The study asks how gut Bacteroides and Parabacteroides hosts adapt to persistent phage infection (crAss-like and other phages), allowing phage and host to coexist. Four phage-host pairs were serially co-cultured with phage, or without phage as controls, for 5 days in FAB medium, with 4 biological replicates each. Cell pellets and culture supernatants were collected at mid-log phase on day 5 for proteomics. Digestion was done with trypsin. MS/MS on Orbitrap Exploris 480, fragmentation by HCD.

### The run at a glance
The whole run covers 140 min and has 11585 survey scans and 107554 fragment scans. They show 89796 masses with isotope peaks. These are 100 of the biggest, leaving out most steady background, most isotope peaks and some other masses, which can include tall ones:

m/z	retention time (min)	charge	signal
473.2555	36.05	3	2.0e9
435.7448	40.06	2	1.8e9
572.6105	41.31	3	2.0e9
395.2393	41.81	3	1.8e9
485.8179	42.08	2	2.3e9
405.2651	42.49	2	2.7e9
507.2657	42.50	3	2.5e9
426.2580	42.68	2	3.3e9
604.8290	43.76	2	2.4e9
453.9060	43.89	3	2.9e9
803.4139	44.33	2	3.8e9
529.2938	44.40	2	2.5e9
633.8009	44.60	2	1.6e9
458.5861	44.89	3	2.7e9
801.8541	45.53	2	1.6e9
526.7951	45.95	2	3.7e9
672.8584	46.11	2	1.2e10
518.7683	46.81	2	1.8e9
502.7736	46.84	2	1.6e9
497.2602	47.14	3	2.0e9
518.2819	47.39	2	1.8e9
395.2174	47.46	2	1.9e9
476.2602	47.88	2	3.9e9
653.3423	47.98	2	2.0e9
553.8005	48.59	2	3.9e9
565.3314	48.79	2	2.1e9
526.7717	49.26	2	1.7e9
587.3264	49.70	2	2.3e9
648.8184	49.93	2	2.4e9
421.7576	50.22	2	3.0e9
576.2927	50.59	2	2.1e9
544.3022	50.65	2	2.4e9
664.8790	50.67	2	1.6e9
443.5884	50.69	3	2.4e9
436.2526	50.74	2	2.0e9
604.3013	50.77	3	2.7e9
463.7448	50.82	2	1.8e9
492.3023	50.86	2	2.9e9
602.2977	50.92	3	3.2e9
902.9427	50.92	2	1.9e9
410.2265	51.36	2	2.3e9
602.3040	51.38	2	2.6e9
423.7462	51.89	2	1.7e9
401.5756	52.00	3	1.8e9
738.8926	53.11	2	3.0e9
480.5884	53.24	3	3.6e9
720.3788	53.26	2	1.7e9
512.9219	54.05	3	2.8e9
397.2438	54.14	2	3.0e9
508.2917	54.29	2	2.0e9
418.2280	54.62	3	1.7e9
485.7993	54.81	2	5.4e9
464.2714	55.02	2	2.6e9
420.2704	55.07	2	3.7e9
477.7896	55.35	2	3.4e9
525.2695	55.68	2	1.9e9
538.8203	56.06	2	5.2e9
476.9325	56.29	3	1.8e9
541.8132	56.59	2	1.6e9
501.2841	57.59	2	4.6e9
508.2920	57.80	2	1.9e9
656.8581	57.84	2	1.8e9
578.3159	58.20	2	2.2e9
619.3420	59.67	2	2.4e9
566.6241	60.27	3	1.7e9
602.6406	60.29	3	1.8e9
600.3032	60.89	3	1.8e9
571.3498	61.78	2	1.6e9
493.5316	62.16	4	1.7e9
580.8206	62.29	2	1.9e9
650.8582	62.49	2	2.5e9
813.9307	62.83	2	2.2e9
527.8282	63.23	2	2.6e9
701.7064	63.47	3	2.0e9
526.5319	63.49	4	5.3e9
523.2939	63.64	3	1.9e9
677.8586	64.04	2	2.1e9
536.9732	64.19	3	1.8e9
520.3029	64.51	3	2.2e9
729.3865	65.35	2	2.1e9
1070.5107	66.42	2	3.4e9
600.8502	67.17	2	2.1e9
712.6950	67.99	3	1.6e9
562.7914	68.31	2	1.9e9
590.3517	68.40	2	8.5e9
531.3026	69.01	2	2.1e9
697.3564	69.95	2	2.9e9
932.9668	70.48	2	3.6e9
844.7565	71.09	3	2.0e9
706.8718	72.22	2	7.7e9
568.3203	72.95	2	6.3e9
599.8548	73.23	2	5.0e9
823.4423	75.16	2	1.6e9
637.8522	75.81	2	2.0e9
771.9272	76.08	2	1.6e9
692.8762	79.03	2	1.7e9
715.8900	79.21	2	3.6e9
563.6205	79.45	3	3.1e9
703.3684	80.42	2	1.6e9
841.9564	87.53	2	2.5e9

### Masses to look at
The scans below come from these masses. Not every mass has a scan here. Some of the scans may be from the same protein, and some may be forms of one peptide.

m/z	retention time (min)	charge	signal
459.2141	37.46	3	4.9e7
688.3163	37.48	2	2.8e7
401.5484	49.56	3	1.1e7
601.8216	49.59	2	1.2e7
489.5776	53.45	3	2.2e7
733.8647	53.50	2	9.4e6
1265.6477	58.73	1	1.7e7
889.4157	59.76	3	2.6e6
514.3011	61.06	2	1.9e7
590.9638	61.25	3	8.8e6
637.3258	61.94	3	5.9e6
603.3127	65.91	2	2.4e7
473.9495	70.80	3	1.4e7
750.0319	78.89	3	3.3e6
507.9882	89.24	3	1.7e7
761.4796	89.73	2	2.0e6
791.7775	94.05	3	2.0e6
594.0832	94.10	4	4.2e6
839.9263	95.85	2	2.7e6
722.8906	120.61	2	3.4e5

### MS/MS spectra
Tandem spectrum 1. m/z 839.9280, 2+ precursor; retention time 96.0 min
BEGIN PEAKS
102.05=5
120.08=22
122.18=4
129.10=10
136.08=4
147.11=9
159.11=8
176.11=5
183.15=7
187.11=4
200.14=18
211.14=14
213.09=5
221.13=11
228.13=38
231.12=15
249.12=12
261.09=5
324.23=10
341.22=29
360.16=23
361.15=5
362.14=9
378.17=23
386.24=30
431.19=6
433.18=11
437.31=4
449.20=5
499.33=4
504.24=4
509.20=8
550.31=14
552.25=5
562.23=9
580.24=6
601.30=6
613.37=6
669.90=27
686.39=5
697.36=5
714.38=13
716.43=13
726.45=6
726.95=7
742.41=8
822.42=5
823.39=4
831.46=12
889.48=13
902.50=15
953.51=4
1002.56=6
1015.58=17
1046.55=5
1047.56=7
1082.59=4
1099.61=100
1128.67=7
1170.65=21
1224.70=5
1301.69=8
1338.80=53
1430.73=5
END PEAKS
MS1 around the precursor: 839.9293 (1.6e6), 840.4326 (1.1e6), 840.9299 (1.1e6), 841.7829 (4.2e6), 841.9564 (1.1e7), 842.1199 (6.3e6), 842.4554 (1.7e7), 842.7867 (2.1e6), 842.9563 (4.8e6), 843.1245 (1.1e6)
Leading candidate: FTEMAPLFENLPAAK
Certainty: firm
Lower-ranked matches: none close
Source protein: Beta-galactosidase (bga_1, A0A6N2VLV2, Bacteroides intestinalis)
Fragment assignments: Imm-E (102.05); Imm-F (120.08); y1-18 (129.10); y1 (147.11); internal-PL-28 (183.15); y2-18 (200.14); internal-PL (211.14); a2 (221.13); internal-NL (228.13); b2 (249.12); internal-EM (261.09); b3-18 (360.16); internal-TEM (362.14); b3 (378.17); y4 (386.24); internal-TEMA (433.18); y5 (499.33); internal-LFEN (504.24); b4 (509.20); y10^2 (550.31); a5 (552.25); b5-18 (562.23); b5 (580.24); internal-PLFEN (601.30); y6 (613.37); internal-PLFENL (714.38); y7 (742.41); y8 (889.48); y9 (1002.56); y10-17 (1082.59); y10 (1099.61); y11 (1170.65); y12 (1301.69); y13 (1430.73)

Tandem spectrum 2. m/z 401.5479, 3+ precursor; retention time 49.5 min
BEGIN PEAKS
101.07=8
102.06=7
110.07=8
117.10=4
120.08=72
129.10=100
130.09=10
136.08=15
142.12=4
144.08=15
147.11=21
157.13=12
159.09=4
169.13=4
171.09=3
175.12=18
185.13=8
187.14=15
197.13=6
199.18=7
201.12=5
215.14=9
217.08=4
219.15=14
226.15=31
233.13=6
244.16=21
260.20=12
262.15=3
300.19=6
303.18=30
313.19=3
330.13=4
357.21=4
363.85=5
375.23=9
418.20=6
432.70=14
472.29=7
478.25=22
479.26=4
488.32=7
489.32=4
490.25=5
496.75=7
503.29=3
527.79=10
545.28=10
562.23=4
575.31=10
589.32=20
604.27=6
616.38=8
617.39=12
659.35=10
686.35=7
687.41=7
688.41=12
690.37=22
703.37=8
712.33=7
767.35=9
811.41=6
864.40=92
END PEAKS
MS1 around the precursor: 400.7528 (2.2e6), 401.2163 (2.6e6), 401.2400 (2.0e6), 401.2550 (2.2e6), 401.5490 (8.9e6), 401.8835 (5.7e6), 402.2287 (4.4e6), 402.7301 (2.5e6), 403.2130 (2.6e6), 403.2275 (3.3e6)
Leading candidate: IPKPYWDQR
Certainty: firm
Lower-ranked matches: none close
Source protein: Beta-galactosidase (bga_1, A0A6N2VLV2, Bacteroides intestinalis)
Fragment assignments: Imm-Q (101.07); Imm-Y (136.08); Imm-W (159.09); y1 (175.12); y2 (303.18); y8^3 (363.85); y3 (418.20); y6^2 (432.70); y7^2 (496.75); y8^2 (545.28); y5 (767.35); y6 (864.40)

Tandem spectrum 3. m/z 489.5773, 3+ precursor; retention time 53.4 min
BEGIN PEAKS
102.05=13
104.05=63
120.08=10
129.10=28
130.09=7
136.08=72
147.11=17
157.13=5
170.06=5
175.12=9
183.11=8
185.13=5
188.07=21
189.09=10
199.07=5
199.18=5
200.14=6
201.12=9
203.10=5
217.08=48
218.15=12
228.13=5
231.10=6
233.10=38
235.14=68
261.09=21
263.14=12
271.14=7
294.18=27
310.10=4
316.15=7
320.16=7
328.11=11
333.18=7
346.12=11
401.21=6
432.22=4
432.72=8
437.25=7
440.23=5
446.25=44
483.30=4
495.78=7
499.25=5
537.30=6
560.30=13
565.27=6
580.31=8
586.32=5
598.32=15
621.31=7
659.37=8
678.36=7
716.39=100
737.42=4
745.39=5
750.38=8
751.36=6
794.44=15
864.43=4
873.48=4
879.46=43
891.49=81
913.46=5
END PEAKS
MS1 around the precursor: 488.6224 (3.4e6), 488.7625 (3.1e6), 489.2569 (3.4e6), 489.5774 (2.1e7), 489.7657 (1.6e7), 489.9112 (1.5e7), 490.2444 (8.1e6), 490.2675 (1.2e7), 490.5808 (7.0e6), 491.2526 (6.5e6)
Leading candidate: MESEVPGSIKDFK
Certainty: firm
Lower-ranked matches: none close
Source protein: Beta-galactosidase (bga_1, A0A6N2VLV2, Bacteroides intestinalis)
Fragment assignments: Imm-E (102.05); Imm-M (104.05); Imm-F (120.08); y1-18 (129.10); y1-17 (130.09); y1 (147.11); a2 (233.10); b2 (261.09); y2 (294.18); internal-SEV (316.15); internal-ESE-18 (328.11); internal-ESE (346.12); y8-18^2 (437.25); y8^2 (446.25); y9^2 (495.78); y4 (537.30); y10^2 (560.30); internal-PGSIKD (598.32); y6 (737.42); y7 (794.44); y8-18 (873.48); y8 (891.49)
Probably co-isolated: VYGVNLDAK, charge 2, m/z 489.77; its peaks: y2 (218.15); b2 (263.14); b3 (320.16); y3 (333.18); y6 (659.37); y7 (716.39); y8 (879.46)

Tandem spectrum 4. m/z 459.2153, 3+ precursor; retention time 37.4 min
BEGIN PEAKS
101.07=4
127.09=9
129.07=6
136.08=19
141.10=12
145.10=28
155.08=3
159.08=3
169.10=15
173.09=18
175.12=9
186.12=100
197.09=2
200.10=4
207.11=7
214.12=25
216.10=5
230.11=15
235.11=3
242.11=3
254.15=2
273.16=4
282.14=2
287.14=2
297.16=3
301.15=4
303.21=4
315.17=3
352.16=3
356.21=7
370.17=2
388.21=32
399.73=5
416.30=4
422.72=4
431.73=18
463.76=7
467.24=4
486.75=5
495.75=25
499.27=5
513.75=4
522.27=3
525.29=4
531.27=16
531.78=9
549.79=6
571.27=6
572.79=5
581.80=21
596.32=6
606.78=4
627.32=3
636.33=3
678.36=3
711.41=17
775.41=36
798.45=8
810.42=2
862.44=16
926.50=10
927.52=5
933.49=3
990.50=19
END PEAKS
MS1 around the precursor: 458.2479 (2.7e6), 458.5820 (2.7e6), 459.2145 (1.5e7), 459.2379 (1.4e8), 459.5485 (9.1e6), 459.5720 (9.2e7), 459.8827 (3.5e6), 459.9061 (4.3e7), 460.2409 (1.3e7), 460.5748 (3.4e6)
Leading candidate: YADSEDVAHVNR
Certainty: good
Lower-ranked matches: none close
Source protein: Beta-galactosidase (bga_1, A0A6N2VLV2, Bacteroides intestinalis)
Fragment assignments: Imm-Y (136.08); y1 (175.12); a2 (207.11); b2 (235.11); y9^2 (513.75); y4 (525.29); y10^2 (571.27); y5 (596.32); y11^2 (606.78); y6-17 (678.36); y7 (810.42)
Probably co-isolated: NVTAGASPM[Oxidation]DIKR, charge 3, m/z 459.24; its peaks: b2 (214.12); y2 (303.21); b3 (315.17); y3 (416.30); y6 (775.41); y7 (862.44); y9 (990.50)

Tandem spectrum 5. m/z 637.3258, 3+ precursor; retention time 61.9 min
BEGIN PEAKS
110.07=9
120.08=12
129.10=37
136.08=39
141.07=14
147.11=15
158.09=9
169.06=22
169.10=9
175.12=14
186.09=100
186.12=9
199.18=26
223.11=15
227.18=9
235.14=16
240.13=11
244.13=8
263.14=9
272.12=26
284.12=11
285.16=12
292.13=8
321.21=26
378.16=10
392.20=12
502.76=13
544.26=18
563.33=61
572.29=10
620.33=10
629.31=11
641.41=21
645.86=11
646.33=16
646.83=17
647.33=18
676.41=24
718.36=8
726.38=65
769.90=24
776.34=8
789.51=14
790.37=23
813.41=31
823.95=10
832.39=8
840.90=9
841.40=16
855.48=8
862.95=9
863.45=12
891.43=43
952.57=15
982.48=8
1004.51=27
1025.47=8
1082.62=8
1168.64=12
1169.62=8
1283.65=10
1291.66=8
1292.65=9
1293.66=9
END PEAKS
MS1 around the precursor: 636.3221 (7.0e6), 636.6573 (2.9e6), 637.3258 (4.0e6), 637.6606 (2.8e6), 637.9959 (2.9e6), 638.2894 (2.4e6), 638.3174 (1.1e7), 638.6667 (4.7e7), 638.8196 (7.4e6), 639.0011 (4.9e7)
Leading candidate: ANVSSPADSEYLLPYRK
Certainty: firm
Lower-ranked matches: none close
Source protein: RagB/SusD family nutrient uptake outer membrane protein (DWX27_15825, A0A3E4KYK4, Bacteroides intestinalis)
Fragment assignments: y1-18 (129.10); Imm-Y (136.08); y1 (147.11); a2 (158.09); b2-17 (169.06); internal-PA (169.10); b2 (186.09); internal-LL-28 (199.18); internal-LL (227.18); internal-SSP (272.12); internal-PAD (284.12); b3 (285.16); y4 (563.33); y5 (676.41); y12^2 (726.38); y13^2 (769.90); y14^2 (813.41); y15^2 (862.95); y15^2 iso1 (863.45); y7 (952.57); y9 (1168.64); y10 (1283.65)

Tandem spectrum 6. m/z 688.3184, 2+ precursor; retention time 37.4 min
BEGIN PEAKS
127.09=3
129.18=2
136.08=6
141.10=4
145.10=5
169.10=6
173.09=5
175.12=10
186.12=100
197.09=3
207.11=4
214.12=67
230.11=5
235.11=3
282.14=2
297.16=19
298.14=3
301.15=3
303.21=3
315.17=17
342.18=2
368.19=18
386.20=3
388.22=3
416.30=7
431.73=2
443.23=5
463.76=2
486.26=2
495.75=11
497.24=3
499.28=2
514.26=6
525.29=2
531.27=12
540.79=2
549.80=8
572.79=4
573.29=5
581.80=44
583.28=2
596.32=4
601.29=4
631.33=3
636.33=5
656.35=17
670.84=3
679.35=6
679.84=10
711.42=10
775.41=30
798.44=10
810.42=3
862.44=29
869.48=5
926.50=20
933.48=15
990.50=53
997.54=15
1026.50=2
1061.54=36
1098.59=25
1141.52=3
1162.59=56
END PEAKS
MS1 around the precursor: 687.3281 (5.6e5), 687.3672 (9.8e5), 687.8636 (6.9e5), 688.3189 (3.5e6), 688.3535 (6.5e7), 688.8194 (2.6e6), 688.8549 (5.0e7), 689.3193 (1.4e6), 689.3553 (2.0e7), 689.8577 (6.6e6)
The same neutral mass as scan 4, in a different charge state and at about the same time. The peaks in common include scan 4's b2, y1, y4, y5 and y7.
Leading candidate: YADSEDVAHVNR
Certainty: good
Lower-ranked matches: none close
Source protein: Beta-galactosidase (bga_1, A0A6N2VLV2, Bacteroides intestinalis)
Fragment assignments: Imm-Y (136.08); y1 (175.12); a2 (207.11); b2 (235.11); y4 (525.29); y5 (596.32); y7 (810.42); y9 (1026.50); y10 (1141.52)
Probably co-isolated: NVTAGASPM[Oxidation]DIKR, charge 2, m/z 688.35; its peaks: b2 (214.12); y2 (303.21); b3 (315.17); b4 (386.20); y3 (416.30); b6 (514.26); b7 (601.29); y6 (775.41); y7 (862.44); y8 (933.48); y9 (990.50); y10 (1061.54); y11 (1162.59)

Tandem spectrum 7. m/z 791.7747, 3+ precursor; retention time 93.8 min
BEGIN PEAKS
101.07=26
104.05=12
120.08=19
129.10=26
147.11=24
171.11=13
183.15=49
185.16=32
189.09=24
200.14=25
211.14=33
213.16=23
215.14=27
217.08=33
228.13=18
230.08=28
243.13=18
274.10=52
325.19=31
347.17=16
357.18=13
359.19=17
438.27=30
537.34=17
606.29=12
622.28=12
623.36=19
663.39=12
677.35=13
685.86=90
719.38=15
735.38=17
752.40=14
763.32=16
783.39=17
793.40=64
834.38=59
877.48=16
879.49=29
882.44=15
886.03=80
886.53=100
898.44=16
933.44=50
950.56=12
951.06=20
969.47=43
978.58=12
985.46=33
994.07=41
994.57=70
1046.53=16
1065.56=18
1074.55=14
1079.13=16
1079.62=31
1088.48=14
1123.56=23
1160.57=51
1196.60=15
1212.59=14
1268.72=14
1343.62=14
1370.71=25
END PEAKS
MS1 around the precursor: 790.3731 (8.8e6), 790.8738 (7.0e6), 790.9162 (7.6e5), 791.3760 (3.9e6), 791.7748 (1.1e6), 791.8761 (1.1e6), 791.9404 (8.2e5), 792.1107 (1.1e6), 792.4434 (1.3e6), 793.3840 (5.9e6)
Leading candidate: SEGLSEPLLDQLLVQKPLTHR
Certainty: good
Lower-ranked matches: none close
Source protein: Beta-galactosidase (bga_1, A0A6N2VLV2, Bacteroides intestinalis)
Fragment assignments: Imm-Q (101.07); a2 (189.09); b2 (217.08); b3 (274.10); y9-18^2 (537.34); y5 (623.36); y15^2 (886.03); y15^2 iso1 (886.53); y16^2 (950.56); y16^2 iso1 (951.06); y8 (978.58); y17^2 (994.07); y17^2 iso1 (994.57); y19^2 (1079.13); y19^2 iso1 (1079.62)
Probably co-isolated: LVPINLVADIC[Carbamidomethyl]GNGK, charge 2, m/z 791.94; its peaks: y1 (147.11); b2 (213.16); y8 (834.38); y9 (933.44); y10 (1046.53); y11 (1160.57); y13 (1370.71)

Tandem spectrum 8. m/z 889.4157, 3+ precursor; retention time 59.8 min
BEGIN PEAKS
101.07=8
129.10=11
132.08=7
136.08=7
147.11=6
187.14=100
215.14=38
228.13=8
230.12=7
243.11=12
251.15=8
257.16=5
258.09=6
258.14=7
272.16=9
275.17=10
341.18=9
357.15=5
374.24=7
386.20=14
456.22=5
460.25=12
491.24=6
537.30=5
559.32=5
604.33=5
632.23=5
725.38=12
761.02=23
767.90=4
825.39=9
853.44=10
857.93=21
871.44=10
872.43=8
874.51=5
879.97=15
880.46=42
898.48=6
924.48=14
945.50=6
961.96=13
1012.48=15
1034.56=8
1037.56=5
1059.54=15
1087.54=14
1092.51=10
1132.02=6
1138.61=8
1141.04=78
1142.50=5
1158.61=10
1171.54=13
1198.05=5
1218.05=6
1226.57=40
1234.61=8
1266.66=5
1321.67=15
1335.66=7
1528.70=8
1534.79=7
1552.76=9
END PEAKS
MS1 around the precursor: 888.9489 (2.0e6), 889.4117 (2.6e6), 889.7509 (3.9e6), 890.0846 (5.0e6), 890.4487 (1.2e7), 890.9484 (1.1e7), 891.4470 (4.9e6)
Leading candidate: TIGNPC[Carbamidomethyl]TGTDADKTFYAQSTYVQK
Certainty: firm
Lower-ranked matches: none close
Source protein: Beta-galactosidase (bga_1, A0A6N2VLV2, Bacteroides intestinalis)
Fragment assignments: Imm-Q (101.07); y1-18 (129.10); Imm-Y (136.08); y1 (147.11); a2 (187.14); b2 (215.14); internal-VQ (228.13); y2-18 (257.16); internal-PC[Carbamidomethyl] (258.09); y2-17 (258.14); b3 (272.16); y2 (275.17); y3 (374.24); b4 (386.20); y4 (537.30); y6 (725.38); y7 (853.44); y8 (924.48); y17^2 (961.96); y18^2 (1012.48); y9 (1087.54); y19^2 (1092.51); y20-18^2 (1132.02); y20^2 (1141.04); y21^2 (1198.05); y22-17^2 (1218.05); y22^2 (1226.57); y10 (1234.61); y11 (1335.66)
Probably co-isolated: NQGGVYVNGTDLVNAQK, charge 2, m/z 888.95; its peaks: b2 (243.11); b4 (357.15); y4 (460.25); y5 (559.32); y9 (945.50); y10 (1059.54); y11 (1158.61); y12 (1321.67); y15 (1534.79)

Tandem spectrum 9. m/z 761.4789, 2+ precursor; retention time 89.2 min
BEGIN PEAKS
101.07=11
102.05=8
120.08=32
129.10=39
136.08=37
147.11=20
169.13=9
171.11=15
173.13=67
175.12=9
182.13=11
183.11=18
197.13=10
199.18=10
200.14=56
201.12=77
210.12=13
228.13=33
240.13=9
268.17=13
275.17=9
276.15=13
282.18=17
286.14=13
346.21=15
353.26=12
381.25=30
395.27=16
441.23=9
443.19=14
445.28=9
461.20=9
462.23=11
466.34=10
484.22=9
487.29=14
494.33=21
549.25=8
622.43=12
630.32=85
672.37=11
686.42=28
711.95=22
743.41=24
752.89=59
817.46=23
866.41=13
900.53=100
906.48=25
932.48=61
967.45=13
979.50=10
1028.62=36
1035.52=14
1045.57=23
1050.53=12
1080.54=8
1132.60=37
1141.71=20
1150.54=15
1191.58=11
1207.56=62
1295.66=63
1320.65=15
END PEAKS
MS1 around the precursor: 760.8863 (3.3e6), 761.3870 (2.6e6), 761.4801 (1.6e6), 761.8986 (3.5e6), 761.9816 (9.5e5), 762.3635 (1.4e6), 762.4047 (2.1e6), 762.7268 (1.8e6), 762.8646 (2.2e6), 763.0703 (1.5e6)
Leading candidate: VPALIKPISIPAFR
Certainty: firm
Lower-ranked matches: none close
Source protein: Beta-galactosidase (bga_1, A0A6N2VLV2, Bacteroides intestinalis)
Fragment assignments: Imm-F (120.08); a2 (169.13); y1 (175.12); b2 (197.13); b3 (268.17); internal-PAL (282.18); a4 (353.26); b4 (381.25); internal-PALI (395.27); a5 (466.34); b5 (494.33); b6 (622.43); y13^2 (711.95); y8 (900.53); y9 (1028.62); y10 (1141.71)
Probably co-isolated: SLIGDEYLPAWEK, charge 2, m/z 760.88; its peaks: y1 (147.11); b2 (201.12); y2 (276.15); y3 (462.23); y5 (630.32); y6 (743.41); y7 (906.48); y8 (1035.52); y9 (1150.54); y10 (1207.56); y11 (1320.65)

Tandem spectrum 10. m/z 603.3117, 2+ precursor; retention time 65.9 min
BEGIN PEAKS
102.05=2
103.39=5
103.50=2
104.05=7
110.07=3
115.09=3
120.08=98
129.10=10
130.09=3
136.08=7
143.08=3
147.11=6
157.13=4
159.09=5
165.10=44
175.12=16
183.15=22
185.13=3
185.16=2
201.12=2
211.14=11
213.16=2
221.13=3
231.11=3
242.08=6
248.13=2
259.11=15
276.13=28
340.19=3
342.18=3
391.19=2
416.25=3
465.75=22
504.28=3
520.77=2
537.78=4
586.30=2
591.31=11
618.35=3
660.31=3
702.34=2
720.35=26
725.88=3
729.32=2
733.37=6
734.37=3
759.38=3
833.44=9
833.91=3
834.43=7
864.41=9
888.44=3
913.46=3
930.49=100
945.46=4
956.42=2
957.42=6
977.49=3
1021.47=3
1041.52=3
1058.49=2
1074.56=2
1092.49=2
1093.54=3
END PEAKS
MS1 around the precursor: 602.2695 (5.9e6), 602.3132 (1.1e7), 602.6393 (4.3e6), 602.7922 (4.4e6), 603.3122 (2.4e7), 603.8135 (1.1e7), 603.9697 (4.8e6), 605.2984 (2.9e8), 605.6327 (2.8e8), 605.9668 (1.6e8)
Leading candidate: FQPIESLTDR
Certainty: firm
Lower-ranked matches: none close
Source protein: Beta-galactosidase (bga_1, A0A6N2VLV2, Bacteroides intestinalis)
Fragment assignments: Imm-E (102.05); Imm-F (120.08); y1 (175.12); internal-PI-28 (183.15); internal-SL (201.12); internal-PI (211.14); b2-17 (259.11); b2 (276.13); y3 (391.19); y8^2 (465.75); y9-18^2 (520.77); y5 (591.31); b6 (702.34); y6 (720.35); y7 (833.44); y8-17 (913.46); y8 (930.49); y9-17 (1041.52)

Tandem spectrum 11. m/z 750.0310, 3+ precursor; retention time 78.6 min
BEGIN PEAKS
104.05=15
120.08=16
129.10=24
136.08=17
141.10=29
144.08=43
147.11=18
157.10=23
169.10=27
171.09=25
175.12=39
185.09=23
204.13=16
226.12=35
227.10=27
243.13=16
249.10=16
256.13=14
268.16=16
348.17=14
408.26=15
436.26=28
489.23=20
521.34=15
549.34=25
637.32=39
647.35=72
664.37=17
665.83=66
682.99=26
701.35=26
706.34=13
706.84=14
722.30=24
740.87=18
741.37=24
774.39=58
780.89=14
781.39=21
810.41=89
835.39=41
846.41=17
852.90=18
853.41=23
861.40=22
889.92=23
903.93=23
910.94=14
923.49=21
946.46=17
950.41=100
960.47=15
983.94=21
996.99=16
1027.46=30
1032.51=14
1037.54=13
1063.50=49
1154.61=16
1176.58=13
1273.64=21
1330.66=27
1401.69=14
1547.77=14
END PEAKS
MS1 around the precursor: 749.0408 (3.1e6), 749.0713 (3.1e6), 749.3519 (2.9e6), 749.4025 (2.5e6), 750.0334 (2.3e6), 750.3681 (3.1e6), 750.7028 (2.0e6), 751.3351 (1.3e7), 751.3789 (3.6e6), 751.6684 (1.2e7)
Leading candidate: SPATLTVNDAHDYAQVFVDGK
Certainty: good
Lower-ranked matches: none close
Source protein: Beta-galactosidase (bga_1, A0A6N2VLV2, Bacteroides intestinalis)
Fragment assignments: Imm-F (120.08); y1-18 (129.10); Imm-Y (136.08); y1 (147.11); a2 (157.10); b2 (185.09); y2 (204.13); b3 (256.13); y6 (664.37); y16^2 (889.92); y17^2 (946.46); y18^2 (996.99); y19^2 (1032.51)

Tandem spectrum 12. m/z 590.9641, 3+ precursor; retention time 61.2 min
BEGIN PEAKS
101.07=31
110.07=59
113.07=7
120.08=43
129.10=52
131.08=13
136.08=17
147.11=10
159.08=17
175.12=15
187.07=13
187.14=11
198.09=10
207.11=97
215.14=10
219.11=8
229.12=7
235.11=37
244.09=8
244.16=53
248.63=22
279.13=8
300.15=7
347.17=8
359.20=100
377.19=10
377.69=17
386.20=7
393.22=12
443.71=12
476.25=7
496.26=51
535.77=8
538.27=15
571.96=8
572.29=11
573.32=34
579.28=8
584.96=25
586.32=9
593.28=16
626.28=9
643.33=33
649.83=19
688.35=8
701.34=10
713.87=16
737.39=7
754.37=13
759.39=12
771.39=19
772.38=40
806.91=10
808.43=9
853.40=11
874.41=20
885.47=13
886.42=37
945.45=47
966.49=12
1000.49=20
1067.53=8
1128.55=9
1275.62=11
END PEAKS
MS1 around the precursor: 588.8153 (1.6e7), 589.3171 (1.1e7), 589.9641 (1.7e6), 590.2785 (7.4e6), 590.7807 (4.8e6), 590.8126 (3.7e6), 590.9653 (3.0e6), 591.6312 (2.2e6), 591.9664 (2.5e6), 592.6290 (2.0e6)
Leading candidate: ADGTRISANSAYNRFK
Certainty: firm
Lower-ranked matches: none close
Source protein: Tyrosine-type recombinase/integrase (PO127_06210, A0AAP3SBJ8, Bacteroides thetaiotaomicron)
Fragment assignments: Imm-F (120.08); y1-18 (129.10); Imm-Y (136.08); y1 (147.11); a2 (159.08); b2 (187.07); b3 (244.09); y9^2 (535.77); y10^2 (579.28); precursor-18^3 (584.96); b7 (701.34); y12^2 (713.87); b8 (772.38); y7 (885.47)
Probably co-isolated: SFADADPLTDK, charge 2, m/z 590.28; its peaks: b2 (235.11); y5 (573.32); y6 (688.35); y7 (759.39); y8 (874.41); y9 (945.45)

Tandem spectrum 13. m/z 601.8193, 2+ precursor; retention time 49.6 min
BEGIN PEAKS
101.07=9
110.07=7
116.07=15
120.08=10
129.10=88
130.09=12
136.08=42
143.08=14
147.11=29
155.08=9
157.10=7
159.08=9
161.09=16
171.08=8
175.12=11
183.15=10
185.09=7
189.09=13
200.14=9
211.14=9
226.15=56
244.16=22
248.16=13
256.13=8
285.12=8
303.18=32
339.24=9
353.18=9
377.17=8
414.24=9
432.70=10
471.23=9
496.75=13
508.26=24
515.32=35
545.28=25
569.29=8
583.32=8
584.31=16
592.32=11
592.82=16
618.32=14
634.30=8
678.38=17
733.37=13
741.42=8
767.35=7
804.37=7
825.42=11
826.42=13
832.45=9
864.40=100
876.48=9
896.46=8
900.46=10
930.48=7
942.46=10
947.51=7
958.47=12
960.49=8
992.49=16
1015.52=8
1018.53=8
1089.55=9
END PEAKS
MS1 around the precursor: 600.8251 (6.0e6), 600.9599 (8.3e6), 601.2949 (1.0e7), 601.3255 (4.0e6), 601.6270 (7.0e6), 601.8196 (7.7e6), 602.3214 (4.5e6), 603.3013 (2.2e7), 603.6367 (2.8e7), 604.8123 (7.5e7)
The same neutral mass as scan 2, at another charge and at about the same time. The peaks in common include scan 2's y1, y2, y5, y6, y6^2, y7^2 and y8^2.
Leading candidate: IPKPYWDQR
Certainty: firm
Lower-ranked matches: none close
Source protein: Beta-galactosidase (bga_1, A0A6N2VLV2, Bacteroides intestinalis)
Fragment assignments: Imm-Q (101.07); Imm-Y (136.08); y1 (175.12); a2 (183.15); b2 (211.14); y2 (303.18); b3 (339.24); y6^2 (432.70); y7^2 (496.75); y8^2 (545.28); precursor-18^2 (592.82); y5 (767.35); y6 (864.40); b7 (900.46); y7 (992.49); y8 (1089.55)
Probably co-isolated: STTDKAEATAM[Oxidation]YPGITK, charge 3, m/z 600.96; its peaks: y1 (147.11); b2 (189.09); y2 (248.16); y5 (515.32); y6 (678.38); b8 (804.37); y7 (825.42); y8 (896.46)

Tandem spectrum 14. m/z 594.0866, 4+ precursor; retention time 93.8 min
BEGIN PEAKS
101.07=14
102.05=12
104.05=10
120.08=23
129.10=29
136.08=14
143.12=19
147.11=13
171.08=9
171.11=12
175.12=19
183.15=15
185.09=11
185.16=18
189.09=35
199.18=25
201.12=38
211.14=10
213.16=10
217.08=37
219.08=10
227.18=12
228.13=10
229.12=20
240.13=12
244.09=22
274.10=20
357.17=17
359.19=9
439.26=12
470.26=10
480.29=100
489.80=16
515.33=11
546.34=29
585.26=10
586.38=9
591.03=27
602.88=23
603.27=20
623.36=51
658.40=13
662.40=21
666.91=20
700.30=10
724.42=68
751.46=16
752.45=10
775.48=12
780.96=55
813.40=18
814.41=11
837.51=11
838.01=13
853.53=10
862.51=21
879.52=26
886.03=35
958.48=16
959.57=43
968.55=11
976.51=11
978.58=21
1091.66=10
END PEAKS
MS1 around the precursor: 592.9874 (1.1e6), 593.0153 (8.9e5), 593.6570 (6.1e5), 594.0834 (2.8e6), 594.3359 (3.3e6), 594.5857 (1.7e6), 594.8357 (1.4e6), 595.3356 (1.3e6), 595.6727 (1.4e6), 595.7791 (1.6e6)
The same neutral mass as scan 7, at another charge and at about the same time. The peaks in common include that scan's b2, b3, y5, y8 and y15^2.
Leading candidate: SEGLSEPLLDQLLVQKPLTHR
Certainty: firm
Lower-ranked matches: none close
Source protein: Beta-galactosidase (bga_1, A0A6N2VLV2, Bacteroides intestinalis)
Fragment assignments: Imm-Q (101.07); Imm-E (102.05); internal-GL-28 (143.12); internal-GL (171.11); y1 (175.12); internal-PL-28 (183.15); internal-LV-28 (185.16); a2 (189.09); internal-LL-28 (199.18); internal-LS (201.12); internal-PL (211.14); internal-LV (213.16); b2 (217.08); internal-LL (227.18); internal-VQ (228.13); internal-LD (229.12); internal-DQ (244.09); b3 (274.10); internal-LDQ (357.17); internal-PLLD (439.26); internal-LLDQ (470.26); y8^2 (489.80); y9^2 (546.34); b6-18 (585.26); y15^3 (591.03); y10^2 (602.88); b6 (603.27); y5 (623.36); y11-17^2 (658.40); y11^2 (666.91); y12^2 (724.42); y6 (751.46); y13^2 (780.96); b8 (813.40); y14^2 (837.51); y14^2 iso1 (838.01); y7 (879.52); y15^2 (886.03); y8 (978.58); y9 (1091.66)

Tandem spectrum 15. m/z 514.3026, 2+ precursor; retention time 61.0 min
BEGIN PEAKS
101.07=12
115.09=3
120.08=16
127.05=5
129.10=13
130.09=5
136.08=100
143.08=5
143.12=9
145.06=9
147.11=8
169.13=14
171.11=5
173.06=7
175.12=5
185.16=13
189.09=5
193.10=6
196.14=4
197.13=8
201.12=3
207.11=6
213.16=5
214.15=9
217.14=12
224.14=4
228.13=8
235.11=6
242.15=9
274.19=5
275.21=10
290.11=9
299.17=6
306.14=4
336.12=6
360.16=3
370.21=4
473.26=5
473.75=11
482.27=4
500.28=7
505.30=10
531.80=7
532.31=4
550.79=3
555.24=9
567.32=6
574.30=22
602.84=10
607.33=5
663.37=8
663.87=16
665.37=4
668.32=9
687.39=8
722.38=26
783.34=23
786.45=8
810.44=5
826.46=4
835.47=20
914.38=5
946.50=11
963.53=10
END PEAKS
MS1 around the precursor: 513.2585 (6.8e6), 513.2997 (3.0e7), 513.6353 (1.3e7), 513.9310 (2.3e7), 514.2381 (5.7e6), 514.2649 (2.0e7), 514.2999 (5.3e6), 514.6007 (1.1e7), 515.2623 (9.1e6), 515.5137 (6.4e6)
Leading candidate: QLVLPAC[Carbamidomethyl]VK
Certainty: firm
Lower-ranked matches: none close
Source protein: Beta-galactosidase (bga_1, A0A6N2VLV2, Bacteroides intestinalis)
Fragment assignments: a1 (101.07); y1-18 (129.10); y1-17 (130.09); y1 (147.11); a2 (214.15); b2-18 (224.14); b2 (242.15); precursor-18^2 (505.30); y5 (574.30); y6 (687.39); y7 (786.45)
Probably co-isolated: DGYAAVQLGFQDKK, charge 3, m/z 513.93; its peaks: b2 (173.06); y2 (275.21); b3 (336.12); y6 (722.38); y7 (835.47); y8 (963.53)

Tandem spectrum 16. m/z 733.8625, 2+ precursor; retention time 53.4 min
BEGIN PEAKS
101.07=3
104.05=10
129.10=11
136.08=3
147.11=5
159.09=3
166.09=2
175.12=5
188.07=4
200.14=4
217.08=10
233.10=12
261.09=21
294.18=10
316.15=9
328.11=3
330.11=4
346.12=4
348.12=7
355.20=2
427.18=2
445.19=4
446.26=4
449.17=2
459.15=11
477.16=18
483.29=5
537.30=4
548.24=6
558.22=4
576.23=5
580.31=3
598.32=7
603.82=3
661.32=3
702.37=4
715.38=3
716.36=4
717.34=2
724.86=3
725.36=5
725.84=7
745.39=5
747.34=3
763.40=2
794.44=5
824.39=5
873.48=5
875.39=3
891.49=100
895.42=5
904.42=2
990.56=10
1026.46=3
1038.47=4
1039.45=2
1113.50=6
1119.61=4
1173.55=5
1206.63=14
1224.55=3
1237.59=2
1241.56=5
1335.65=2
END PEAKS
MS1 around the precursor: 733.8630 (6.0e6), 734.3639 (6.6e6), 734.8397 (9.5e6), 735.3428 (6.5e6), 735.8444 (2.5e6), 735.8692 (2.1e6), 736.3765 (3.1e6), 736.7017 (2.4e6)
The same neutral mass as scan 3, in a different charge state and at about the same time. Shared peaks include scan 3's b2, y1, y2, y4, y7 and y8.
Leading candidate: MESEVPGSIKDFK
Certainty: firm
Lower-ranked matches: none close
Source protein: Beta-galactosidase (bga_1, A0A6N2VLV2, Bacteroides intestinalis)
Fragment assignments: Imm-M (104.05); y1-18 (129.10); y1 (147.11); internal-ES (217.08); a2 (233.10); b2 (261.09); y2 (294.18); internal-SEV (316.15); internal-ESE-18 (328.11); b3-18 (330.11); internal-ESE (346.12); b3 (348.12); internal-PGSI (355.20); internal-ESEV (445.19); a4 (449.17); b4-18 (459.15); b4 (477.16); internal-PGSIK (483.29); y4 (537.30); a5 (548.24); b5-18 (558.22); b5 (576.23); internal-PGSIKD (598.32); y11^2 (603.82); precursor-18^2 (724.86); precursor-18^2 iso1 (725.36); y7 (794.44); y8-18 (873.48); y8 (891.49); y9 (990.56); y10 (1119.61); b11 (1173.55); y11 (1206.63)
Probably co-isolated: QVQSMAYSLDNGR, charge 2, m/z 734.84; its peaks: y1 (175.12); y6 (661.32); y7 (824.39); y8 (895.42); y9 (1026.46); y10 (1113.50); y11 (1241.56)

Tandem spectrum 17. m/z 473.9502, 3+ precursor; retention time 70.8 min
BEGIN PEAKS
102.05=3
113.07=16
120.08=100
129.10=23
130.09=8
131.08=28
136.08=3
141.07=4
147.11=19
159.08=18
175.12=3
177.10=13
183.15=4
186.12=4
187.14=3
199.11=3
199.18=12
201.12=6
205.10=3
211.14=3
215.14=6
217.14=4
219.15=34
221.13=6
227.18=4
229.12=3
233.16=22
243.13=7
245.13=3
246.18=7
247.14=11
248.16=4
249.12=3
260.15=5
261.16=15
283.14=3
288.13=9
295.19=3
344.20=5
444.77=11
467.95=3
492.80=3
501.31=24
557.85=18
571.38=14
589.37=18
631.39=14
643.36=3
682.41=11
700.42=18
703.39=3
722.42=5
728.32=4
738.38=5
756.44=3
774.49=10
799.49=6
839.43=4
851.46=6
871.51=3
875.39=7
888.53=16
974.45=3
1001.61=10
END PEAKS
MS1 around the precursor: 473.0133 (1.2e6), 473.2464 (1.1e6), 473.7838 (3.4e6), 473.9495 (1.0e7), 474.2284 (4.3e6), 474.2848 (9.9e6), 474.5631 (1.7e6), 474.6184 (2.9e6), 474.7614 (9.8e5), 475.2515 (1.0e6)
Leading candidate: GTFLLNGKPFVVK
Certainty: firm
Lower-ranked matches: none close
Source protein: Beta-galactosidase (bga_1, A0A6N2VLV2, Bacteroides intestinalis)
Fragment assignments: Imm-F (120.08); y1-18 (129.10); y1-17 (130.09); a2 (131.08); b2-18 (141.07); y1 (147.11); b2 (159.08); internal-GK (186.12); internal-LL-28 (199.18); internal-PF-28 (217.14); internal-FV-28 (219.15); internal-TF-28 (221.13); internal-LL (227.18); internal-FL-28 (233.16); internal-PF (245.13); y2 (246.18); internal-FV (247.14); internal-TF (249.12); internal-FL (261.16); b3-18 (288.13); y5^2 (295.19); internal-PFV (344.20); y8^2 (444.77); precursor-18^3 (467.95); y9-17^2 (492.80); y9^2 (501.31); y10^2 (557.85); y5 (589.37); y11^2 (631.39); y7 (774.49); y8-17 (871.51); y8 (888.53); y9 (1001.61)

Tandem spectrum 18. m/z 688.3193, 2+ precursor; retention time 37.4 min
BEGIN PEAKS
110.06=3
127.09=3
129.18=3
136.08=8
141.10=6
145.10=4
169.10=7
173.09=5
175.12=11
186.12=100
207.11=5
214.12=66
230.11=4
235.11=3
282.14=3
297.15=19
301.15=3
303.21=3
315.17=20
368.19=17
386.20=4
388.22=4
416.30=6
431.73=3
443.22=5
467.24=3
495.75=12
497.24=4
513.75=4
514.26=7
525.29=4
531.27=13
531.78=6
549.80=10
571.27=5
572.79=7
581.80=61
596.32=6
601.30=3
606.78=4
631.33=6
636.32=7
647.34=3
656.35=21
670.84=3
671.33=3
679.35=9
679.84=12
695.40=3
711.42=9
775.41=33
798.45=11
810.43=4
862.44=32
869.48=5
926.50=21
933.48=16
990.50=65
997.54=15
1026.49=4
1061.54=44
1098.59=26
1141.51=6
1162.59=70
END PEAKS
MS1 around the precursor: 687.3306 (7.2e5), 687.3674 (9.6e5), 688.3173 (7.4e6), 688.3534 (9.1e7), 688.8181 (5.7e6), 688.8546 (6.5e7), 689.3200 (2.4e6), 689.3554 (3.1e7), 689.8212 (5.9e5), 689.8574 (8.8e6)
The same neutral mass as scan 4, in a different charge state and at about the same time. The peaks in common include that scan's b2, y1, y4, y5, y7, y9^2, y10^2 and y11^2.
Leading candidate: YADSEDVAHVNR
Certainty: good
Lower-ranked matches: none close
Source protein: Beta-galactosidase (bga_1, A0A6N2VLV2, Bacteroides intestinalis)
Fragment assignments: Imm-Y (136.08); y1 (175.12); a2 (207.11); b2 (235.11); y9^2 (513.75); y4 (525.29); y10^2 (571.27); y5 (596.32); y11^2 (606.78); y6 (695.40); y7 (810.43); y9 (1026.49); y10 (1141.51)
Probably co-isolated: NVTAGASPM[Oxidation]DIKR, charge 2, m/z 688.35; its peaks: b2 (214.12); y2 (303.21); b3 (315.17); b4 (386.20); y3 (416.30); b5 (443.22); b6 (514.26); b7 (601.30); y6 (775.41); y7 (862.44); y8 (933.48); y9 (990.50); y10 (1061.54); y11 (1162.59)

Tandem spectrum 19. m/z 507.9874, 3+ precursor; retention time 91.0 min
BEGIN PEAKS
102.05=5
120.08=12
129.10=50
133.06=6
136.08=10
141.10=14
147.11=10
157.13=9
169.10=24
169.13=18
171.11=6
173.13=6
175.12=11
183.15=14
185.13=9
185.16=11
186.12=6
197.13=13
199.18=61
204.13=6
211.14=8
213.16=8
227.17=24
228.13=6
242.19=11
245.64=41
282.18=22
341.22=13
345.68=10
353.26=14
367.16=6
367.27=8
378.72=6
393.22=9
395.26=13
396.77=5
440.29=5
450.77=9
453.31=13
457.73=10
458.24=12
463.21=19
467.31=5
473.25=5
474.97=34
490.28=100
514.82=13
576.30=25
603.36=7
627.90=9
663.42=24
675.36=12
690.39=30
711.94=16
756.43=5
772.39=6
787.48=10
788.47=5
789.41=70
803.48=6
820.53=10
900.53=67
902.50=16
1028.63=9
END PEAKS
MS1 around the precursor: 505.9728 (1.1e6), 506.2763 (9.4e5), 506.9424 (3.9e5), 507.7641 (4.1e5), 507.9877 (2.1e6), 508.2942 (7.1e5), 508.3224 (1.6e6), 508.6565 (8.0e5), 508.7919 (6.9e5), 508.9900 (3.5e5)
Same neutral mass as scan 9, at another charge, but 2 min later. Recurring here: that scan's b2, y1, y8, y9 and y13^2.
Leading candidate: VPALIKPISIPAFR
Certainty: firm
Lower-ranked matches: none close
Source protein: Beta-galactosidase (bga_1, A0A6N2VLV2, Bacteroides intestinalis)
Fragment assignments: Imm-F (120.08); a2 (169.13); y1 (175.12); b2 (197.13); y4^2 (245.64); internal-PAL (282.18); y3 (393.22); internal-PALI (395.26); y8^2 (450.77); y4-17 (473.25); y13^3 (474.97); y4 (490.28); y9^2 (514.82); y5 (603.36); y11^2 (627.90); y12^2 (663.42); y6 (690.39); y13^2 (711.94); y7 (803.48); y8 (900.53); y9 (1028.63)
Probably co-isolated: IINVLGSDGK, charge 2, m/z 508.29; its peaks: y1 (147.11); y2 (204.13); b2 (227.17); b3 (341.22); b4 (440.29); y5 (463.21); y6 (576.30); y7 (675.36); y8 (789.41)

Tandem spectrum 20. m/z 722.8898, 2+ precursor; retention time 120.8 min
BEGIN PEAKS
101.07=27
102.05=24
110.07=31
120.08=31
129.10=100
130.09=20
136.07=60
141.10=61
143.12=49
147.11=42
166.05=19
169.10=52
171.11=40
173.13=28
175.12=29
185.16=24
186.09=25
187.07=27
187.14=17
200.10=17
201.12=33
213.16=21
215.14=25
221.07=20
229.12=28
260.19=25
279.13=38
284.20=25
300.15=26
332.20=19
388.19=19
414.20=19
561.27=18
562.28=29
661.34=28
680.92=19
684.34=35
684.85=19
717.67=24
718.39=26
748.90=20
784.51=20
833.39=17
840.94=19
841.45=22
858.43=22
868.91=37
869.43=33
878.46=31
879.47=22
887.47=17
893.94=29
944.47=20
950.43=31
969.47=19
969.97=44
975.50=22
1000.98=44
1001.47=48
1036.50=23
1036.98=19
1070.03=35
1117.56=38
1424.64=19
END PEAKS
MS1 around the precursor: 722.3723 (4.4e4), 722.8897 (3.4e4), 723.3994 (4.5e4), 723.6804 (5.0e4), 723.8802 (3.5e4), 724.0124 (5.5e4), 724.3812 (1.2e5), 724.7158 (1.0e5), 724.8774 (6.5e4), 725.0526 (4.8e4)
Leading candidate: unassigned

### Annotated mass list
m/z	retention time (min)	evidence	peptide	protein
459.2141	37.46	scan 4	YADSEDVAHVNR	Beta-galactosidase (A0A6N2VLV2)
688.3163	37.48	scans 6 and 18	YADSEDVAHVNR	Beta-galactosidase (A0A6N2VLV2)
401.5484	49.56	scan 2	IPKPYWDQR	Beta-galactosidase (A0A6N2VLV2)
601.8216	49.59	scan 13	IPKPYWDQR	Beta-galactosidase (A0A6N2VLV2)
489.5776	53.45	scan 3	MESEVPGSIKDFK	Beta-galactosidase (A0A6N2VLV2)
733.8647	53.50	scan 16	MESEVPGSIKDFK	Beta-galactosidase (A0A6N2VLV2)
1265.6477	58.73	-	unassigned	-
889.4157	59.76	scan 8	TIGNPC[Carbamidomethyl]TGTDADKTFYAQSTYVQK	Beta-galactosidase (A0A6N2VLV2)
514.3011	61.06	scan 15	QLVLPAC[Carbamidomethyl]VK	Beta-galactosidase (A0A6N2VLV2)
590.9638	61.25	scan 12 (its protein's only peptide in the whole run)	ADGTRISANSAYNRFK	Tyrosine-type recombinase/integrase (A0AAP3SBJ8) (rests on one peptide)
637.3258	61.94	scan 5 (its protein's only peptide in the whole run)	ANVSSPADSEYLLPYRK	RagB/SusD family nutrient uptake outer membrane protein (A0A3E4KYK4) (rests on one peptide)
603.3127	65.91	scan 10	FQPIESLTDR	Beta-galactosidase (A0A6N2VLV2)
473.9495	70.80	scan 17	GTFLLNGKPFVVK	Beta-galactosidase (A0A6N2VLV2)
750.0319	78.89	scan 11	SPATLTVNDAHDYAQVFVDGK	Beta-galactosidase (A0A6N2VLV2)
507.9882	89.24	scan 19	VPALIKPISIPAFR	Beta-galactosidase (A0A6N2VLV2)
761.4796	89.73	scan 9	VPALIKPISIPAFR	Beta-galactosidase (A0A6N2VLV2)
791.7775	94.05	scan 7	SEGLSEPLLDQLLVQKPLTHR	Beta-galactosidase (A0A6N2VLV2)
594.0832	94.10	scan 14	SEGLSEPLLDQLLVQKPLTHR	Beta-galactosidase (A0A6N2VLV2)
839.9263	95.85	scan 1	FTEMAPLFENLPAAK	Beta-galactosidase (A0A6N2VLV2)
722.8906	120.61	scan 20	unassigned	-

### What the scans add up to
- Scans 1, 2, 3, 4, 6, 7, 8, 9, 10, 11, 13, 14, 15, 16, 17, 18 and 19: 11 peptides of Beta-galactosidase (bga_1, A0A6N2VLV2, Bacteroides intestinalis). These scans cover residues 271-294, 355-367, 376-384, 680-708, 737-757, 770-778, 843-852, 931-951, 1028-1039 and 1084-1096 of its 1106 residues.